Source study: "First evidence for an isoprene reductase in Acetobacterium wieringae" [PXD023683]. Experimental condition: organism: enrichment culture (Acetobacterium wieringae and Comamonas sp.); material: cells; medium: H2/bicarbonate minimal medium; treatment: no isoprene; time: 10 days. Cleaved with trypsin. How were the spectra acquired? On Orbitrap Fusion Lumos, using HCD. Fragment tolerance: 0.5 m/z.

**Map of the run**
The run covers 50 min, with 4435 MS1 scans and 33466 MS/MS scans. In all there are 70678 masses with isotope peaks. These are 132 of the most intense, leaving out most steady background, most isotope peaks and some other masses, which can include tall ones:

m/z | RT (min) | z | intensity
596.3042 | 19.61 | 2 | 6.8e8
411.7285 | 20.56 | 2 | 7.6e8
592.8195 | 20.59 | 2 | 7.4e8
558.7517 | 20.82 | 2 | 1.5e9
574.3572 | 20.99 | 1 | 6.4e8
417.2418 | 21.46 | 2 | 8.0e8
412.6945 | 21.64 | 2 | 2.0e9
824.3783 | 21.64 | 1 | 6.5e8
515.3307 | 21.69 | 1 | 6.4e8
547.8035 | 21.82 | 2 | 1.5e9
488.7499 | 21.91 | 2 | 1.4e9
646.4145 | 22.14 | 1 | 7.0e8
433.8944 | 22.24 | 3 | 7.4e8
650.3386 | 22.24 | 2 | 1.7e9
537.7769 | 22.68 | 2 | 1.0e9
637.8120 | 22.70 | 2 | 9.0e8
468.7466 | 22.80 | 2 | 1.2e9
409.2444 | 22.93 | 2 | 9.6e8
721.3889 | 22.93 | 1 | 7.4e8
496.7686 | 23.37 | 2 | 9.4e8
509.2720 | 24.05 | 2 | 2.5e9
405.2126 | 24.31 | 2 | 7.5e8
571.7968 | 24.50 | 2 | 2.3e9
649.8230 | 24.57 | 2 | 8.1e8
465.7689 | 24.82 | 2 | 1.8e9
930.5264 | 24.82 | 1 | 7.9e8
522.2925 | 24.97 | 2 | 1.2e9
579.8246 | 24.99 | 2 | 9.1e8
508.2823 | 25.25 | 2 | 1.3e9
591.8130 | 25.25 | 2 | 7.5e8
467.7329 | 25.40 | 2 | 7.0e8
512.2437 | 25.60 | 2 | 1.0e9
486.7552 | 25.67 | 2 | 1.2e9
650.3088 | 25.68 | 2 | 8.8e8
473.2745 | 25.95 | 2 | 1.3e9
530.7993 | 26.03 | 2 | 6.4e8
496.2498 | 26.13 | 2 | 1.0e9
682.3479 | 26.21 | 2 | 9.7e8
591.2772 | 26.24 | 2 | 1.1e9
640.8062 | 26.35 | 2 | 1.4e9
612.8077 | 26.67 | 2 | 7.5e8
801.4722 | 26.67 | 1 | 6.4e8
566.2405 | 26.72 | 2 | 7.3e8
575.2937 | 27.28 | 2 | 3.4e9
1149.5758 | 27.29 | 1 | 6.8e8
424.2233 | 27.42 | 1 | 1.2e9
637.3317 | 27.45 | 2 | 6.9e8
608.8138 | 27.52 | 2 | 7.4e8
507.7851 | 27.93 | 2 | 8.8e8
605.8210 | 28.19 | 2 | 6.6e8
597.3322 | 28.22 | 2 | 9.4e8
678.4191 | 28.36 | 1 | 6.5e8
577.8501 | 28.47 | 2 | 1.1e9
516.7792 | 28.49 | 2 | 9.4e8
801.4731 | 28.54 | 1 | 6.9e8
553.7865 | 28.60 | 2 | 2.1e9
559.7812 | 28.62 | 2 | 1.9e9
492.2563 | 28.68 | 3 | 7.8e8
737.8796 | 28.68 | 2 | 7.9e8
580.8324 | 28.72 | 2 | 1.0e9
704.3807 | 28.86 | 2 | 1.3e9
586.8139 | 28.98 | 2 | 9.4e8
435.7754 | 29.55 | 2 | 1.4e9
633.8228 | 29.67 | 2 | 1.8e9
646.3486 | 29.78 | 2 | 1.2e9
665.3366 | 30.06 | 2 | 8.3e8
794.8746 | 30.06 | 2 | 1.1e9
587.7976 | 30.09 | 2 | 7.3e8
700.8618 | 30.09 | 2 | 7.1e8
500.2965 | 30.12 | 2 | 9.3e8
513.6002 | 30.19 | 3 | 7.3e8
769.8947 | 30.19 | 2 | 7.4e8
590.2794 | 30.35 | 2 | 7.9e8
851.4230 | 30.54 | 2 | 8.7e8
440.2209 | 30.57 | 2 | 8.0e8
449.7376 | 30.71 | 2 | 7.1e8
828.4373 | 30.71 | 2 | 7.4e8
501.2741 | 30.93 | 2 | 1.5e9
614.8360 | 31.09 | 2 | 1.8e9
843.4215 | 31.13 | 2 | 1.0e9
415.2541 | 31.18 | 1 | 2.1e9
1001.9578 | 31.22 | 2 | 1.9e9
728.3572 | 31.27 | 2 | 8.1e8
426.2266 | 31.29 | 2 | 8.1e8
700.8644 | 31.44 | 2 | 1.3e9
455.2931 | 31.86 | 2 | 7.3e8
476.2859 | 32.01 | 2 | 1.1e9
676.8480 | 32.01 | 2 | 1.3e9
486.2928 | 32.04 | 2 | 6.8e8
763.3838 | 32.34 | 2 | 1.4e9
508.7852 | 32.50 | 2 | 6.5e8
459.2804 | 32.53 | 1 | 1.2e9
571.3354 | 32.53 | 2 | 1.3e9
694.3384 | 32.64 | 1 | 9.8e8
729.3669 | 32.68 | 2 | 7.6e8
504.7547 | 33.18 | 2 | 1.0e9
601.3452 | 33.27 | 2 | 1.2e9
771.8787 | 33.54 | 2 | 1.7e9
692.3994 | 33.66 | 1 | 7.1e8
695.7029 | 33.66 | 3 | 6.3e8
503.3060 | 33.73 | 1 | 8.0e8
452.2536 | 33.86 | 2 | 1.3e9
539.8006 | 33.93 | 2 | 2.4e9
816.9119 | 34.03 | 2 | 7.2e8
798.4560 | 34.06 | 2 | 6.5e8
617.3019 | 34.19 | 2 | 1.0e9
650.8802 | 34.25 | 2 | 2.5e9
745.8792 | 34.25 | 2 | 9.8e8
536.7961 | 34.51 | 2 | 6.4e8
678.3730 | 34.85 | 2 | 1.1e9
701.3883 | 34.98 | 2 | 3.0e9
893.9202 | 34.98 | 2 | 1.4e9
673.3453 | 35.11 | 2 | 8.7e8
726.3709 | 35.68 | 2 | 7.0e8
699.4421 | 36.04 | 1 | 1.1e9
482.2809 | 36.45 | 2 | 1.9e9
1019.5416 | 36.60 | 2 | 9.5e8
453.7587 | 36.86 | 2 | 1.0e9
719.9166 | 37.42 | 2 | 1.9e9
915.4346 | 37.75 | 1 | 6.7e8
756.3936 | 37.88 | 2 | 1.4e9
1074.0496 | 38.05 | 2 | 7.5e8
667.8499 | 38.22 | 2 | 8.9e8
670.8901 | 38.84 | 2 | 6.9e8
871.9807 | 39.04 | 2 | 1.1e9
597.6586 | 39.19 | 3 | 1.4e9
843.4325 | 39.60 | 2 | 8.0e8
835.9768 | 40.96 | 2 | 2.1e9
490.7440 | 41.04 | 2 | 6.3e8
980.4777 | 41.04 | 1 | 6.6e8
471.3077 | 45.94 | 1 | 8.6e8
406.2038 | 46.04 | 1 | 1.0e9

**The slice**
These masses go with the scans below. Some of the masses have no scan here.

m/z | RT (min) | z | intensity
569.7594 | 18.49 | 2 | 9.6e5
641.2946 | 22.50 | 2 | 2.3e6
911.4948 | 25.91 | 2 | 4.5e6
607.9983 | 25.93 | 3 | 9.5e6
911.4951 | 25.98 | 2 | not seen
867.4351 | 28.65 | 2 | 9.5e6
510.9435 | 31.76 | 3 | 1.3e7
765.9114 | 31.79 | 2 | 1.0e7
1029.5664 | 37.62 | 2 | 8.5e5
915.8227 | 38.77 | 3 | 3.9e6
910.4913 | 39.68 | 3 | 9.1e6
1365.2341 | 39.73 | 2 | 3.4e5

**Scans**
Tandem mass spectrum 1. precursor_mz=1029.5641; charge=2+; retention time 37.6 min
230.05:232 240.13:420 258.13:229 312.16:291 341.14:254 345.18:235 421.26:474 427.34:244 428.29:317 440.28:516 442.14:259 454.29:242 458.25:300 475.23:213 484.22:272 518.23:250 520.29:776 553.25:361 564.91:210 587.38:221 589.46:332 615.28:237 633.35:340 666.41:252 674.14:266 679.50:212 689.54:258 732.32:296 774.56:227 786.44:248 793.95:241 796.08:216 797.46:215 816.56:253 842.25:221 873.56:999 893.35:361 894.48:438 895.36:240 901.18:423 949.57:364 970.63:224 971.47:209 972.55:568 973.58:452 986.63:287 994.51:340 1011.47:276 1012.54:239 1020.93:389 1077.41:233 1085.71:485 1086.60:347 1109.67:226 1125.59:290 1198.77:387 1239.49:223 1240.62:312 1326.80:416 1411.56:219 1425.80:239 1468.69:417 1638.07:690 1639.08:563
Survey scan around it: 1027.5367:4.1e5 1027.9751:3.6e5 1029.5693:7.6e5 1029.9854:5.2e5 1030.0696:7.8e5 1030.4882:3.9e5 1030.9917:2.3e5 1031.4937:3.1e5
Proposed peptides: {"EKYPDVQLIVGNIATGAAAK": 0.99}
Matched peaks:
230.05 232 unassigned
240.13 420 b2-H2O
258.13 229 b2
312.16 291 unassigned
341.14 254 unassigned
345.18 235 unassigned
421.26 474 b3
427.34 244 unassigned
428.29 317 unassigned
440.28 516 unassigned
442.14 259 unassigned
454.29 242 unassigned
458.25 300 unassigned
475.23 213 unassigned
484.22 272 unassigned
518.23 250 b4 or y6
520.29 776 unassigned
553.25 361 unassigned
564.91 210 unassigned
587.38 221 unassigned
589.46 332 y7
615.28 237 b5-H2O
633.35 340 b5
666.41 252 unassigned
674.14 266 unassigned
679.50 212 unassigned
689.54 258 unassigned
732.32 296 b6
774.56 227 unassigned
786.44 248 unassigned
793.95 241 unassigned
796.08 216 unassigned
797.46 215 unassigned
816.56 253 y9
842.25 221 unassigned
873.56 999 y10
893.35 361 unassigned
894.48 438 unassigned
895.36 240 unassigned
901.18 423 y18++
949.57 364 unassigned
970.63 224 unassigned
971.47 209 unassigned
972.55 568 y11
973.58 452 unassigned
986.63 287 unassigned
994.51 340 unassigned
1011.47 276 unassigned
1012.54 239 unassigned
1020.93 389 parent-H2O++
1077.41 233 unassigned
1085.71 485 y12
1086.60 347 unassigned
1109.67 226 unassigned
1125.59 290 unassigned
1198.77 387 y13
1239.49 223 unassigned
1240.62 312 unassigned
1326.80 416 y14
1411.56 219 unassigned
1425.80 239 y15
1468.69 417 unassigned
1638.07 690 y17
1639.08 563 y17 13C

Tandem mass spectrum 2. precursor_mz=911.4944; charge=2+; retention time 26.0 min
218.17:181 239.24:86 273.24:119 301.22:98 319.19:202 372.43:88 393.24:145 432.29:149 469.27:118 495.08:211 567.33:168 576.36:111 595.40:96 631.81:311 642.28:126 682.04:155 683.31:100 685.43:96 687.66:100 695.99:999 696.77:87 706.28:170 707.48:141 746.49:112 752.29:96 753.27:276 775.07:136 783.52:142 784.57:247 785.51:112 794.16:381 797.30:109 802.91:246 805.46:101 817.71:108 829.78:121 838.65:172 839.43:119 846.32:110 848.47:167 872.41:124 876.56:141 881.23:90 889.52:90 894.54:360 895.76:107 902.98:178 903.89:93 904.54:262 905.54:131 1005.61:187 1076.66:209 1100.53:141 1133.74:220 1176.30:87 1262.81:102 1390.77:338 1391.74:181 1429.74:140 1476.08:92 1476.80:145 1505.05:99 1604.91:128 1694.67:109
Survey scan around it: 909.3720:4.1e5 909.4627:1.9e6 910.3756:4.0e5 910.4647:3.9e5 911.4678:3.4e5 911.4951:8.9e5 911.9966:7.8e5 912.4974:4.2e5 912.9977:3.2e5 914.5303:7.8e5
Proposed peptides: {"VRHPSEVVTAGQEITAK": 0.99}
Matched peaks:
218.17 181 y2
239.24 86 b2-NH3
273.24 119 unassigned
301.22 98 y3-H2O
319.19 202 y3
372.43 88 unassigned
393.24 145 b3
432.29 149 y4
469.27 118 unassigned
495.08 211 unassigned
567.33 168 b11++
576.36 111 unassigned
595.40 96 unassigned
631.81 311 b12++
642.28 126 unassigned
682.04 155 unassigned
683.31 100 unassigned
685.43 96 unassigned
687.66 100 unassigned
695.99 999 b13++
696.77 87 unassigned
706.28 170 b6
707.48 141 unassigned
746.49 112 y7
752.29 96 unassigned
753.27 276 unassigned
775.07 136 unassigned
783.52 142 unassigned
784.57 247 unassigned
785.51 112 unassigned
794.16 381 b15-H2O++
797.30 109 unassigned
802.91 246 b15++
805.46 101 b7
817.71 108 unassigned
829.78 121 unassigned
838.65 172 b16++
839.43 119 unassigned
846.32 110 unassigned
848.47 167 unassigned
872.41 124 unassigned
876.56 141 a8
881.23 90 unassigned
889.52 90 unassigned
894.54 360 unassigned
895.76 107 unassigned
902.98 178 unassigned
903.89 93 unassigned
904.54 262 b8
905.54 131 b8 13C
1005.61 187 b9
1076.66 209 b10
1100.53 141 unassigned
1133.74 220 b11
1176.30 87 unassigned
1262.81 102 unassigned
1390.77 338 b13
1391.74 181 b13 13C
1429.74 140 y14
1476.08 92 unassigned
1476.80 145 unassigned
1505.05 99 unassigned
1604.91 128 b15
1694.67 109 unassigned

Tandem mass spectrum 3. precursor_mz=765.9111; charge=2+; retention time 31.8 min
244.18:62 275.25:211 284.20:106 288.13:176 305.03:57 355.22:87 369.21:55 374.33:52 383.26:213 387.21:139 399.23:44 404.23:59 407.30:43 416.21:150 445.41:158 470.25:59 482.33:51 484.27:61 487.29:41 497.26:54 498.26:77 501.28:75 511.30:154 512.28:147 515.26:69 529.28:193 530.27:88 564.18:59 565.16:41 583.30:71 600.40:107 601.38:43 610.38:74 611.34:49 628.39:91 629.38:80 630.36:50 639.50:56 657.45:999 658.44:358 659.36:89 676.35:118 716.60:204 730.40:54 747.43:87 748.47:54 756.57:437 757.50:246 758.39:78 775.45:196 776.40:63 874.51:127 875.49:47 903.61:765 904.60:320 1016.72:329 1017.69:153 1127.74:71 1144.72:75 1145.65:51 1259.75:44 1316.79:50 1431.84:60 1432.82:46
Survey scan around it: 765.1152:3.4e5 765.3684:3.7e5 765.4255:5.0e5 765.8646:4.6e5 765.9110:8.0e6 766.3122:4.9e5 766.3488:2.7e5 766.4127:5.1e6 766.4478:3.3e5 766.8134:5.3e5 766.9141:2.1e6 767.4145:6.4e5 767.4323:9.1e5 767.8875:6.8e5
Proposed peptides: {"VN(deam)GDQLFVPDAVKK": 0.99}
Matched peaks:
244.18 62 a3
275.25 211 y2
284.20 106 unassigned
288.13 176 unassigned
305.03 57 unassigned
355.22 87 unassigned
369.21 55 b4-H2O
374.33 52 y3
383.26 213 unassigned
387.21 139 b4
399.23 44 unassigned
404.23 59 unassigned
407.30 43 unassigned
416.21 150 unassigned
445.41 158 y4
470.25 59 unassigned
482.33 51 unassigned
484.27 61 unassigned
487.29 41 a5
497.26 54 b5-H2O
498.26 77 b5-NH3
501.28 75 unassigned
511.30 154 unassigned
512.28 147 unassigned
515.26 69 b5
529.28 193 unassigned
530.27 88 unassigned
564.18 59 unassigned
565.16 41 unassigned
583.30 71 unassigned
600.40 107 a6
601.38 43 unassigned
610.38 74 b6-H2O
611.34 49 unassigned
628.39 91 b6
629.38 80 unassigned
630.36 50 unassigned
639.50 56 y6-H2O
657.45 999 y6
658.44 358 y6 13C
659.36 89 unassigned
676.35 118 unassigned
716.60 204 y13++
730.40 54 unassigned
747.43 87 a7
748.47 54 unassigned
756.57 437 y7
757.50 246 y7 13C
758.39 78 unassigned
775.45 196 b7
776.40 63 b7 13C
874.51 127 b8
875.49 47 b8 13C
903.61 765 y8
904.60 320 y8 13C
1016.72 329 y9
1017.69 153 y9 13C
1127.74 71 y10-NH3
1144.72 75 y10
1145.65 51 y10 13C
1259.75 44 y11
1316.79 50 y12
1431.84 60 y13
1432.82 46 y13 13C

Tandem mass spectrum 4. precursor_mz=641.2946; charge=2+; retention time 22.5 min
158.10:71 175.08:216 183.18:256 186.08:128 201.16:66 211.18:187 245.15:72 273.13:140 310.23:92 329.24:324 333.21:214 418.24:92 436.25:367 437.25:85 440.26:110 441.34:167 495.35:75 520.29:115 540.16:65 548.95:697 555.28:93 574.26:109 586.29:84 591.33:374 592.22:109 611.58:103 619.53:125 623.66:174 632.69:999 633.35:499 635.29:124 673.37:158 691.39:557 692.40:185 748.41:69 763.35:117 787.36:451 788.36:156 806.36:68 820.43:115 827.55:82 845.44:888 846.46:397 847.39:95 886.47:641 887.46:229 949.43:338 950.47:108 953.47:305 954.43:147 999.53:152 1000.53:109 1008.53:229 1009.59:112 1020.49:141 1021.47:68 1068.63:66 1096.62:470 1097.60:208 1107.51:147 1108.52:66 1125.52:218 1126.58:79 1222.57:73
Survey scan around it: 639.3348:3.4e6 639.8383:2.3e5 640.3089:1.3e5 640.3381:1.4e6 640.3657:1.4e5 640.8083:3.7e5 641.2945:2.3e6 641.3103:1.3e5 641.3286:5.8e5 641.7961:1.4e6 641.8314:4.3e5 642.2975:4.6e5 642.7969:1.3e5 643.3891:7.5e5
Proposed peptides: {"RGDFDTAGEASR": 0.99}
Matched peaks:
158.10 71 y1-NH3
175.08 216 y1
183.18 256 unassigned
186.08 128 a2
201.16 66 unassigned
211.18 187 unassigned
245.15 72 y2-NH3
273.13 140 unassigned
310.23 92 unassigned
329.24 324 b3
333.21 214 y3
418.24 92 unassigned
436.25 367 unassigned
437.25 85 unassigned
440.26 110 unassigned
441.34 167 unassigned
495.35 75 unassigned
520.29 115 unassigned
540.16 65 unassigned
548.95 697 unassigned
555.28 93 unassigned
574.26 109 b5-NH3
586.29 84 unassigned
591.33 374 b5
592.22 109 b5 13C
611.58 103 unassigned
619.53 125 unassigned
623.66 174 unassigned
632.69 999 parent-H2O++
633.35 499 unassigned
635.29 124 unassigned
673.37 158 y7-H2O
691.39 557 y7
692.40 185 unassigned
748.41 69 unassigned
763.35 117 b7
787.36 451 unassigned
788.36 156 unassigned
806.36 68 y8
820.43 115 b8
827.55 82 unassigned
845.44 888 unassigned
846.46 397 unassigned
847.39 95 unassigned
886.47 641 unassigned
887.46 229 unassigned
949.43 338 b9
950.47 108 b9 13C
953.47 305 y9
954.43 147 y9 13C
999.53 152 unassigned
1000.53 109 unassigned
1008.53 229 unassigned
1009.59 112 unassigned
1020.49 141 b10
1021.47 68 b10 13C
1068.63 66 y10
1096.62 470 unassigned
1097.60 208 unassigned
1107.51 147 b11
1108.52 66 unassigned
1125.52 218 y11
1126.58 79 y11 13C
1222.57 73 unassigned

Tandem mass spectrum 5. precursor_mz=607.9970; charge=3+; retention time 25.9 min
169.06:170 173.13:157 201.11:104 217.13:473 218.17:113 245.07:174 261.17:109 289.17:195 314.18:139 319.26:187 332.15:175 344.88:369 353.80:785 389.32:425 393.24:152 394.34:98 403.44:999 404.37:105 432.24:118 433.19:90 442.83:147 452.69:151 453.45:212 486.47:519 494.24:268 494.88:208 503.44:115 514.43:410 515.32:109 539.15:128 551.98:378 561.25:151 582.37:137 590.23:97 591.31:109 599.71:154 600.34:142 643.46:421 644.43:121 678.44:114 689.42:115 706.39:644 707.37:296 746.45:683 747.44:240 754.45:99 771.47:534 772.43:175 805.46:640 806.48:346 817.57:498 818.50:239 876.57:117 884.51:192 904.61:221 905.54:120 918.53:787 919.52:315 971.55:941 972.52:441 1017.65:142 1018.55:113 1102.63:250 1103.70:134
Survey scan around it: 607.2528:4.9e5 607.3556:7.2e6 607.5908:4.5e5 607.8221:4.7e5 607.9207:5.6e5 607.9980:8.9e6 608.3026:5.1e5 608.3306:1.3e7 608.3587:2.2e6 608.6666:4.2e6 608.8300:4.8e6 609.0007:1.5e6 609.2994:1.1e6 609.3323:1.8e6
The same neutral mass as scan 2, in a different charge state and at about the same time. The peaks in common include that scan's b3, b6, b7, b8, y2, y3, y4 and y7.
Proposed peptides: {"VRHPSEVVTAGQEITAK": 0.99}
Matched peaks:
169.06 170 unassigned
173.13 157 unassigned
201.11 104 y2-NH3
217.13 473 unassigned
218.17 113 y2
245.07 174 unassigned
261.17 109 unassigned
289.17 195 b5++
314.18 139 unassigned
319.26 187 y3
332.15 175 unassigned
344.88 369 unassigned
353.80 785 b6++
389.32 425 unassigned
393.24 152 b3
394.34 98 unassigned
403.44 999 b7++
404.37 105 unassigned
432.24 118 y4
433.19 90 unassigned
442.83 147 unassigned
452.69 151 b8++
453.45 212 unassigned
486.47 519 unassigned
494.24 268 unassigned
494.88 208 unassigned
503.44 115 b9++
514.43 410 unassigned
515.32 109 unassigned
539.15 128 b10++
551.98 378 unassigned
561.25 151 y5
582.37 137 unassigned
590.23 97 unassigned
591.31 109 unassigned
599.71 154 unassigned
600.34 142 unassigned
643.46 421 unassigned
644.43 121 unassigned
678.44 114 a6
689.42 115 y6
706.39 644 b6
707.37 296 b6 13C
746.45 683 y7
747.44 240 y7 13C
754.45 99 unassigned
771.47 534 unassigned
772.43 175 unassigned
805.46 640 b7
806.48 346 b7 13C
817.57 498 y8
818.50 239 y8 13C
876.57 117 unassigned
884.51 192 unassigned
904.61 221 b8
905.54 120 b8 13C
918.53 787 y9
919.52 315 y9 13C
971.55 941 unassigned
972.52 441 unassigned
1017.65 142 y10
1018.55 113 y10 13C
1102.63 250 unassigned
1103.70 134 unassigned

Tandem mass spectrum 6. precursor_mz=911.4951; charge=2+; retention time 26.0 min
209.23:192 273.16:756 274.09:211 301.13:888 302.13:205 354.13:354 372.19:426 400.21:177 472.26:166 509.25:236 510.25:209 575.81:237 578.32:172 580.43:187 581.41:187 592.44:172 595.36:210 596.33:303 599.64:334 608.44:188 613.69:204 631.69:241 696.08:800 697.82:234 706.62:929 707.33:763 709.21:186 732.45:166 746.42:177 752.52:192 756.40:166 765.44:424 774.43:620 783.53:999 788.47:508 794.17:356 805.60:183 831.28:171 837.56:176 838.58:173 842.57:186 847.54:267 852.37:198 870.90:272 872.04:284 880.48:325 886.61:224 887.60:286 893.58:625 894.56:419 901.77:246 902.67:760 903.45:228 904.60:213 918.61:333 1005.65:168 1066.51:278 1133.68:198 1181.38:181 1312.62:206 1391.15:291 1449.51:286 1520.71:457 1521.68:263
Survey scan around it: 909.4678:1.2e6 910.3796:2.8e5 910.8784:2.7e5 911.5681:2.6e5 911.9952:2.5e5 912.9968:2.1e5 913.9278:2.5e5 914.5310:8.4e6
The same precursor as scan 2 and at about the same time. Recurring here: scan 2's b6, b7, b9, b11, b12++, b13++ and y7.
Proposed peptides: {"VRHPSEVVTAGQEITAK": 0.99}
Matched peaks:
209.23 192 unassigned
273.16 756 unassigned
274.09 211 unassigned
301.13 888 unassigned
302.13 205 unassigned
354.13 354 unassigned
372.19 426 unassigned
400.21 177 unassigned
472.26 166 unassigned
509.25 236 unassigned
510.25 209 unassigned
575.81 237 unassigned
578.32 172 unassigned
580.43 187 unassigned
581.41 187 unassigned
592.44 172 unassigned
595.36 210 unassigned
596.33 303 unassigned
599.64 334 unassigned
608.44 188 unassigned
613.69 204 unassigned
631.69 241 b12++
696.08 800 b13++
697.82 234 unassigned
706.62 929 b6
707.33 763 unassigned
709.21 186 unassigned
732.45 166 unassigned
746.42 177 y7
752.52 192 unassigned
756.40 166 unassigned
765.44 424 unassigned
774.43 620 unassigned
783.53 999 unassigned
788.47 508 b7-NH3
794.17 356 unassigned
805.60 183 b7
831.28 171 unassigned
837.56 176 unassigned
838.58 173 unassigned
842.57 186 unassigned
847.54 267 unassigned
852.37 198 unassigned
870.90 272 unassigned
872.04 284 unassigned
880.48 325 unassigned
886.61 224 b8-H2O
887.60 286 b8-NH3
893.58 625 unassigned
894.56 419 unassigned
901.77 246 unassigned
902.67 760 parent-H2O++
903.45 228 unassigned
904.60 213 unassigned
918.61 333 y9
1005.65 168 b9
1066.51 278 unassigned
1133.68 198 b11
1181.38 181 unassigned
1312.62 206 unassigned
1391.15 291 unassigned
1449.51 286 unassigned
1520.71 457 unassigned
1521.68 263 unassigned

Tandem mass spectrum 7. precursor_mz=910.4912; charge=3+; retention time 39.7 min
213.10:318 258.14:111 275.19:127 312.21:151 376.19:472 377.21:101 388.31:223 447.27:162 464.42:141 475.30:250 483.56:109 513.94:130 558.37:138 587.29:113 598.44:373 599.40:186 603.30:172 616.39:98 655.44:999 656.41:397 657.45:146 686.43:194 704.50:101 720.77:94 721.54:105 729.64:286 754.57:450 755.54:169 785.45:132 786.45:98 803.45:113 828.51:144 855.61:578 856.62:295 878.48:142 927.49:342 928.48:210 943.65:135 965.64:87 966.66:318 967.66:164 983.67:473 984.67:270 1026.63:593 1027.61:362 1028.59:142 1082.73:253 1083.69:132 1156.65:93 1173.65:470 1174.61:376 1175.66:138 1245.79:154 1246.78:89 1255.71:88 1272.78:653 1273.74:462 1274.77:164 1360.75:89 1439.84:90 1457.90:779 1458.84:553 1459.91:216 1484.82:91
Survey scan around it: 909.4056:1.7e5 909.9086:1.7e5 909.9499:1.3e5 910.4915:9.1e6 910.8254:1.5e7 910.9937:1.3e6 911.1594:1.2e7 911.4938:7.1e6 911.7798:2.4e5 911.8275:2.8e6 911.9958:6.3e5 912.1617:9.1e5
Proposed peptides: {"IKEMNPDVVFVPDYVQTVGPILQK": 0.99}
Matched peaks:
213.10 318 unassigned
258.14 111 y2-NH3
275.19 127 y2
312.21 151 unassigned
376.19 472 unassigned
377.21 101 unassigned
388.31 223 y3
447.27 162 unassigned
464.42 141 b8++
475.30 250 unassigned
483.56 109 unassigned
513.94 130 b9++
558.37 138 unassigned
587.29 113 b10++
598.44 373 y5
599.40 186 unassigned
603.30 172 unassigned
616.39 98 b5
655.44 999 y6
656.41 397 y6 13C
657.45 146 unassigned
686.43 194 unassigned
704.50 101 unassigned
720.77 94 unassigned
721.54 105 unassigned
729.64 286 y13++
754.57 450 y7
755.54 169 y7 13C
785.45 132 unassigned
786.45 98 unassigned
803.45 113 unassigned
828.51 144 b7
855.61 578 y8
856.62 295 y8 13C
878.48 142 unassigned
927.49 342 b8
928.48 210 b8 13C
943.65 135 unassigned
965.64 87 y9-H2O
966.66 318 y9-NH3
967.66 164 y9-NH3 13C
983.67 473 y9
984.67 270 y9 13C
1026.63 593 b9
1027.61 362 b9 13C
1028.59 142 unassigned
1082.73 253 y10
1083.69 132 y10 13C
1156.65 93 b10-NH3
1173.65 470 b10
1174.61 376 b10 13C
1175.66 138 unassigned
1245.79 154 y11
1246.78 89 y11 13C
1255.71 88 b11-NH3
1272.78 653 b11
1273.74 462 b11 13C
1274.77 164 unassigned
1360.75 89 y12
1439.84 90 y13-H2O
1457.90 779 y13
1458.84 553 y13 13C
1459.91 216 unassigned
1484.82 91 b13

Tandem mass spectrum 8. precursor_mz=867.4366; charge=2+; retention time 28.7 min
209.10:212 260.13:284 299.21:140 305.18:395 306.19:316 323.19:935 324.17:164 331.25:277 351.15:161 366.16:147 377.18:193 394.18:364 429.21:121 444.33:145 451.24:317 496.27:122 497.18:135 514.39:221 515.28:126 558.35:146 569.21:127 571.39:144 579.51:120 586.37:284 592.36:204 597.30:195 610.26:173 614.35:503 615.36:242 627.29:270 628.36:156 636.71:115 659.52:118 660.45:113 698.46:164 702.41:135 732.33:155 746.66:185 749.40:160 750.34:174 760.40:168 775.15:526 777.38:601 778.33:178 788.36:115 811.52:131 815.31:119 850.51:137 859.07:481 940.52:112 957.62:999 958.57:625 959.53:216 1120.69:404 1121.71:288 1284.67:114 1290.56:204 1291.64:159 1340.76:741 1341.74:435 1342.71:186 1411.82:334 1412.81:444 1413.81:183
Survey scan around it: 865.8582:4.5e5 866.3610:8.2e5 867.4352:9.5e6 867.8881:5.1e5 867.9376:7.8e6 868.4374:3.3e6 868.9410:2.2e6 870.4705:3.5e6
Proposed peptides: {"ANHAGYYPNSTNIALK": 0.99}
Matched peaks:
209.10 212 unassigned
260.13 284 y2
299.21 140 unassigned
305.18 395 b3-H2O
306.19 316 unassigned
323.19 935 b3
324.17 164 unassigned
331.25 277 y3
351.15 161 unassigned
366.16 147 a4
377.18 193 b4-NH3
394.18 364 b4
429.21 121 unassigned
444.33 145 y4
451.24 317 b5
496.27 122 unassigned
497.18 135 unassigned
514.39 221 unassigned
515.28 126 unassigned
558.35 146 y5
569.21 127 unassigned
571.39 144 unassigned
579.51 120 unassigned
586.37 284 a6
592.36 204 unassigned
597.30 195 b6-NH3
610.26 173 unassigned
614.35 503 b6
615.36 242 b6 13C
627.29 270 unassigned
628.36 156 unassigned
636.71 115 unassigned
659.52 118 y6
660.45 113 unassigned
698.46 164 unassigned
702.41 135 b13++
732.33 155 unassigned
746.66 185 unassigned
749.40 160 a7
750.34 174 unassigned
760.40 168 b7-NH3
775.15 526 y14++
777.38 601 b7
778.33 178 b7 13C
788.36 115 unassigned
811.52 131 unassigned
815.31 119 unassigned
850.51 137 unassigned
859.07 481 unassigned
940.52 112 y9-NH3
957.62 999 y9
958.57 625 y9 13C
959.53 216 unassigned
1120.69 404 y10
1121.71 288 y10 13C
1284.67 114 unassigned
1290.56 204 b12
1291.64 159 b12 13C
1340.76 741 y12
1341.74 435 y12 13C
1342.71 186 unassigned
1411.82 334 y13
1412.81 444 unassigned
1413.81 183 unassigned

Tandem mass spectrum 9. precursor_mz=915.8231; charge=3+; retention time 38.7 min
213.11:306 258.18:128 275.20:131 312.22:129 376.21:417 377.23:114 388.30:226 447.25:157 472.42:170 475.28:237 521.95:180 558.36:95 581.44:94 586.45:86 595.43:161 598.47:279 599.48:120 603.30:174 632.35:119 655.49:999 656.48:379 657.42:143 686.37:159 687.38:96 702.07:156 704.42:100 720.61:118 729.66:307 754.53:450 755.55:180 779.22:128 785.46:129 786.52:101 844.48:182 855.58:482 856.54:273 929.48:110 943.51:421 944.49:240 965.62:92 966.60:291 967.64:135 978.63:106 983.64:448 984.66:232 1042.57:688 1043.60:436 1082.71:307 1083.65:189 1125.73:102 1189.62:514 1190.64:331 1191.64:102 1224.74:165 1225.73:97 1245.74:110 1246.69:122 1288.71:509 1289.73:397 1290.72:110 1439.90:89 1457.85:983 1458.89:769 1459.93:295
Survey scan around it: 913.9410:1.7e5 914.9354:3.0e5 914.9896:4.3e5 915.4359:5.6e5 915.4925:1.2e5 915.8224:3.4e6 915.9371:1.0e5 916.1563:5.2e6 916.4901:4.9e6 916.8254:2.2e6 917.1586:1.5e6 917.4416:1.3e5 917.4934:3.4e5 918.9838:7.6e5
Relative to scan 7, this peptide measures about 16.00 Da heavier. The peaks in common include scan 7's y6, y7, y8, y9, y10, y11, y13 and y13++. Moved by the same mass, divided by the ion's charge: scan 7's b5 to 632.35, b7 to 844.48, b8 to 943.51, b8++ to 472.42, b9 to 1042.57.
Proposed peptides: {"IKEM(ox)NPDVVFVPDYVQTVGPILQK": 0.99}
Matched peaks:
213.11 306 unassigned
258.18 128 y2-NH3
275.20 131 y2
312.22 129 unassigned
376.21 417 unassigned
377.23 114 unassigned
388.30 226 y3
447.25 157 unassigned
472.42 170 b8++
475.28 237 unassigned
521.95 180 b9++
558.36 95 unassigned
581.44 94 y5-NH3
586.45 86 unassigned
595.43 161 b10++
598.47 279 y5
599.48 120 y5 13C
603.30 174 unassigned
632.35 119 b5
655.49 999 y6
656.48 379 y6 13C
657.42 143 unassigned
686.37 159 unassigned
687.38 96 unassigned
702.07 156 unassigned
704.42 100 unassigned
720.61 118 y13-H2O++
729.66 307 y13++
754.53 450 y7
755.55 180 y7 13C
779.22 128 y14++
785.46 129 unassigned
786.52 101 unassigned
844.48 182 b7
855.58 482 y8
856.54 273 y8 13C
929.48 110 unassigned
943.51 421 b8
944.49 240 b8 13C
965.62 92 y9-H2O
966.60 291 y9-NH3
967.64 135 y9-NH3 13C
978.63 106 unassigned
983.64 448 y9
984.66 232 y9 13C
1042.57 688 b9
1043.60 436 b9 13C
1082.71 307 y10
1083.65 189 y10 13C
1125.73 102 unassigned
1189.62 514 b10
1190.64 331 b10 13C
1191.64 102 unassigned
1224.74 165 unassigned
1225.73 97 unassigned
1245.74 110 y11
1246.69 122 unassigned
1288.71 509 b11
1289.73 397 b11 13C
1290.72 110 unassigned
1439.90 89 unassigned
1457.85 983 y13
1458.89 769 y13 13C
1459.93 295 unassigned

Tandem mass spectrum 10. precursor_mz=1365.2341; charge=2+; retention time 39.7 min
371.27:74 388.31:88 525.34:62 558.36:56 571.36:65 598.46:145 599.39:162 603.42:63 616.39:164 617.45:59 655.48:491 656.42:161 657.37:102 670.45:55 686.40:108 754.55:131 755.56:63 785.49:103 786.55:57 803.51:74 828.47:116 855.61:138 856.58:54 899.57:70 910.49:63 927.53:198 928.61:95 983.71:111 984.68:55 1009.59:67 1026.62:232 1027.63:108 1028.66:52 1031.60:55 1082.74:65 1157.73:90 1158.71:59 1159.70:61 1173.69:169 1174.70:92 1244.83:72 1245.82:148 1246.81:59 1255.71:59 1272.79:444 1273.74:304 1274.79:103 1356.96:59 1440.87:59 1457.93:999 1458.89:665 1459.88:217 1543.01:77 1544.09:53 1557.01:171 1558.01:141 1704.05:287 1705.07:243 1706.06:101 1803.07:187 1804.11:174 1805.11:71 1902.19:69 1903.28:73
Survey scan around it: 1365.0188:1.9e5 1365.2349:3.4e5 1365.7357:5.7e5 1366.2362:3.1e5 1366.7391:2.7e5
Same neutral mass as scan 7, in a different charge state and at about the same time. The peaks in common include that scan's y5, y6, y7, y8, y9, y10, y11 and y13.
Proposed peptides: {"IKEMNPDVVFVPDYVQTVGPILQK": 0.99}
Matched peaks:
371.27 74 unassigned
388.31 88 y3
525.34 62 unassigned
558.36 56 unassigned
571.36 65 unassigned
598.46 145 y5
599.39 162 b5-NH3
603.42 63 unassigned
616.39 164 b5
617.45 59 b5 13C
655.48 491 y6
656.42 161 y6 13C
657.37 102 unassigned
670.45 55 unassigned
686.40 108 unassigned
754.55 131 y7
755.56 63 y7 13C
785.49 103 unassigned
786.55 57 unassigned
803.51 74 unassigned
828.47 116 b7
855.61 138 y8
856.58 54 y8 13C
899.57 70 a8
910.49 63 b8-NH3
927.53 198 b8
928.61 95 b8 13C
983.71 111 y9
984.68 55 y9 13C
1009.59 67 b9-NH3
1026.62 232 b9
1027.63 108 b9 13C
1028.66 52 unassigned
1031.60 55 unassigned
1082.74 65 y10
1157.73 90 unassigned
1158.71 59 unassigned
1159.70 61 unassigned
1173.69 169 b10
1174.70 92 b10 13C
1244.83 72 unassigned
1245.82 148 y11
1246.81 59 y11 13C
1255.71 59 b11-NH3
1272.79 444 b11
1273.74 304 b11 13C
1274.79 103 unassigned
1356.96 59 unassigned
1440.87 59 y13-NH3
1457.93 999 y13
1458.89 665 y13 13C
1459.88 217 unassigned
1543.01 77 unassigned
1544.09 53 unassigned
1557.01 171 y14
1558.01 141 y14 13C
1704.05 287 y15
1705.07 243 y15 13C
1706.06 101 unassigned
1803.07 187 y16
1804.11 174 y16 13C
1805.11 71 unassigned
1902.19 69 y17
1903.28 73 y17 13C

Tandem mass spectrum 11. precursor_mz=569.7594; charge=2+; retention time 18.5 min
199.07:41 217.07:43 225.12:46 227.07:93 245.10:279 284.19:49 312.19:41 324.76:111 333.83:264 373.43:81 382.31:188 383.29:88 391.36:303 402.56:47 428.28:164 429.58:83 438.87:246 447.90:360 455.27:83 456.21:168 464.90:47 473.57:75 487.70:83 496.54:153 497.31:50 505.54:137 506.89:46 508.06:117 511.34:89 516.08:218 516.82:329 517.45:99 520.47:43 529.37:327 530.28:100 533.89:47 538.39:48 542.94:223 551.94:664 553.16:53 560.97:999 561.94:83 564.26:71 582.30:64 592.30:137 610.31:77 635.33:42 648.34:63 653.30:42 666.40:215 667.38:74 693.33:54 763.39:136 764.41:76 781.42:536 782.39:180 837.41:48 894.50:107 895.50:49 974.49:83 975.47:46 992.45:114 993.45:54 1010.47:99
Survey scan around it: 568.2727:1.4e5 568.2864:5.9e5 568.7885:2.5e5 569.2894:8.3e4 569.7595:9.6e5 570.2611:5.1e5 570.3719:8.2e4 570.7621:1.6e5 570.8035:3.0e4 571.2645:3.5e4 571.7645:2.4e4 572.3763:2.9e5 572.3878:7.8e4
Proposed peptides: {"EDLN(deam)HTGSHK": 0.99}
Matched peaks:
199.07 41 unassigned
217.07 43 a2
225.12 46 unassigned
227.07 93 b2-H2O
245.10 279 b2
284.19 49 y2
312.19 41 unassigned
324.76 111 unassigned
333.83 264 y6++
373.43 81 unassigned
382.31 188 unassigned
383.29 88 unassigned
391.36 303 y7++
402.56 47 unassigned
428.28 164 y4
429.58 83 unassigned
438.87 246 unassigned
447.90 360 y8++
455.27 83 b4-H2O
456.21 168 b4-NH3
464.90 47 unassigned
473.57 75 unassigned
487.70 83 unassigned
496.54 153 unassigned
497.31 50 unassigned
505.54 137 y9++
506.89 46 unassigned
508.06 117 unassigned
511.34 89 y5-H2O
516.08 218 unassigned
516.82 329 unassigned
517.45 99 unassigned
520.47 43 unassigned
529.37 327 y5
530.28 100 y5 13C
533.89 47 unassigned
538.39 48 unassigned
542.94 223 unassigned
551.94 664 unassigned
553.16 53 unassigned
560.97 999 parent-H2O++
561.94 83 unassigned
564.26 71 unassigned
582.30 64 a5
592.30 137 b5-H2O
610.31 77 b5
635.33 42 unassigned
648.34 63 y6-H2O
653.30 42 unassigned
666.40 215 y6
667.38 74 y6 13C
693.33 54 b6-H2O
763.39 136 y7-H2O
764.41 76 unassigned
781.42 536 y7
782.39 180 y7 13C
837.41 48 b8-H2O
894.50 107 y8
895.50 49 y8 13C
974.49 83 b9-H2O
975.47 46 unassigned
992.45 114 b9
993.45 54 b9 13C
1010.47 99 unassigned

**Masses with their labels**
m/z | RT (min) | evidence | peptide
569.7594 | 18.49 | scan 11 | EDLN(deam)HTGSHK
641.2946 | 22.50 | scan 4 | RGDFDTAGEASR
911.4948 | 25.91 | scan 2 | VRHPSEVVTAGQEITAK
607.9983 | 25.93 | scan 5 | VRHPSEVVTAGQEITAK
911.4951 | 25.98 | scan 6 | VRHPSEVVTAGQEITAK
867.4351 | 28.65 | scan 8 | ANHAGYYPNSTNIALK
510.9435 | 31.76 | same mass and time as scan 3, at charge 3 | VN(deam)GDQLFVPDAVKK
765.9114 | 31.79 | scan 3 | VN(deam)GDQLFVPDAVKK
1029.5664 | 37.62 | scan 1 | EKYPDVQLIVGNIATGAAAK
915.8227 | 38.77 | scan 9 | IKEM(ox)NPDVVFVPDYVQTVGPILQK
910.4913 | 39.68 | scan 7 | IKEMNPDVVFVPDYVQTVGPILQK
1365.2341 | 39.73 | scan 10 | IKEMNPDVVFVPDYVQTVGPILQK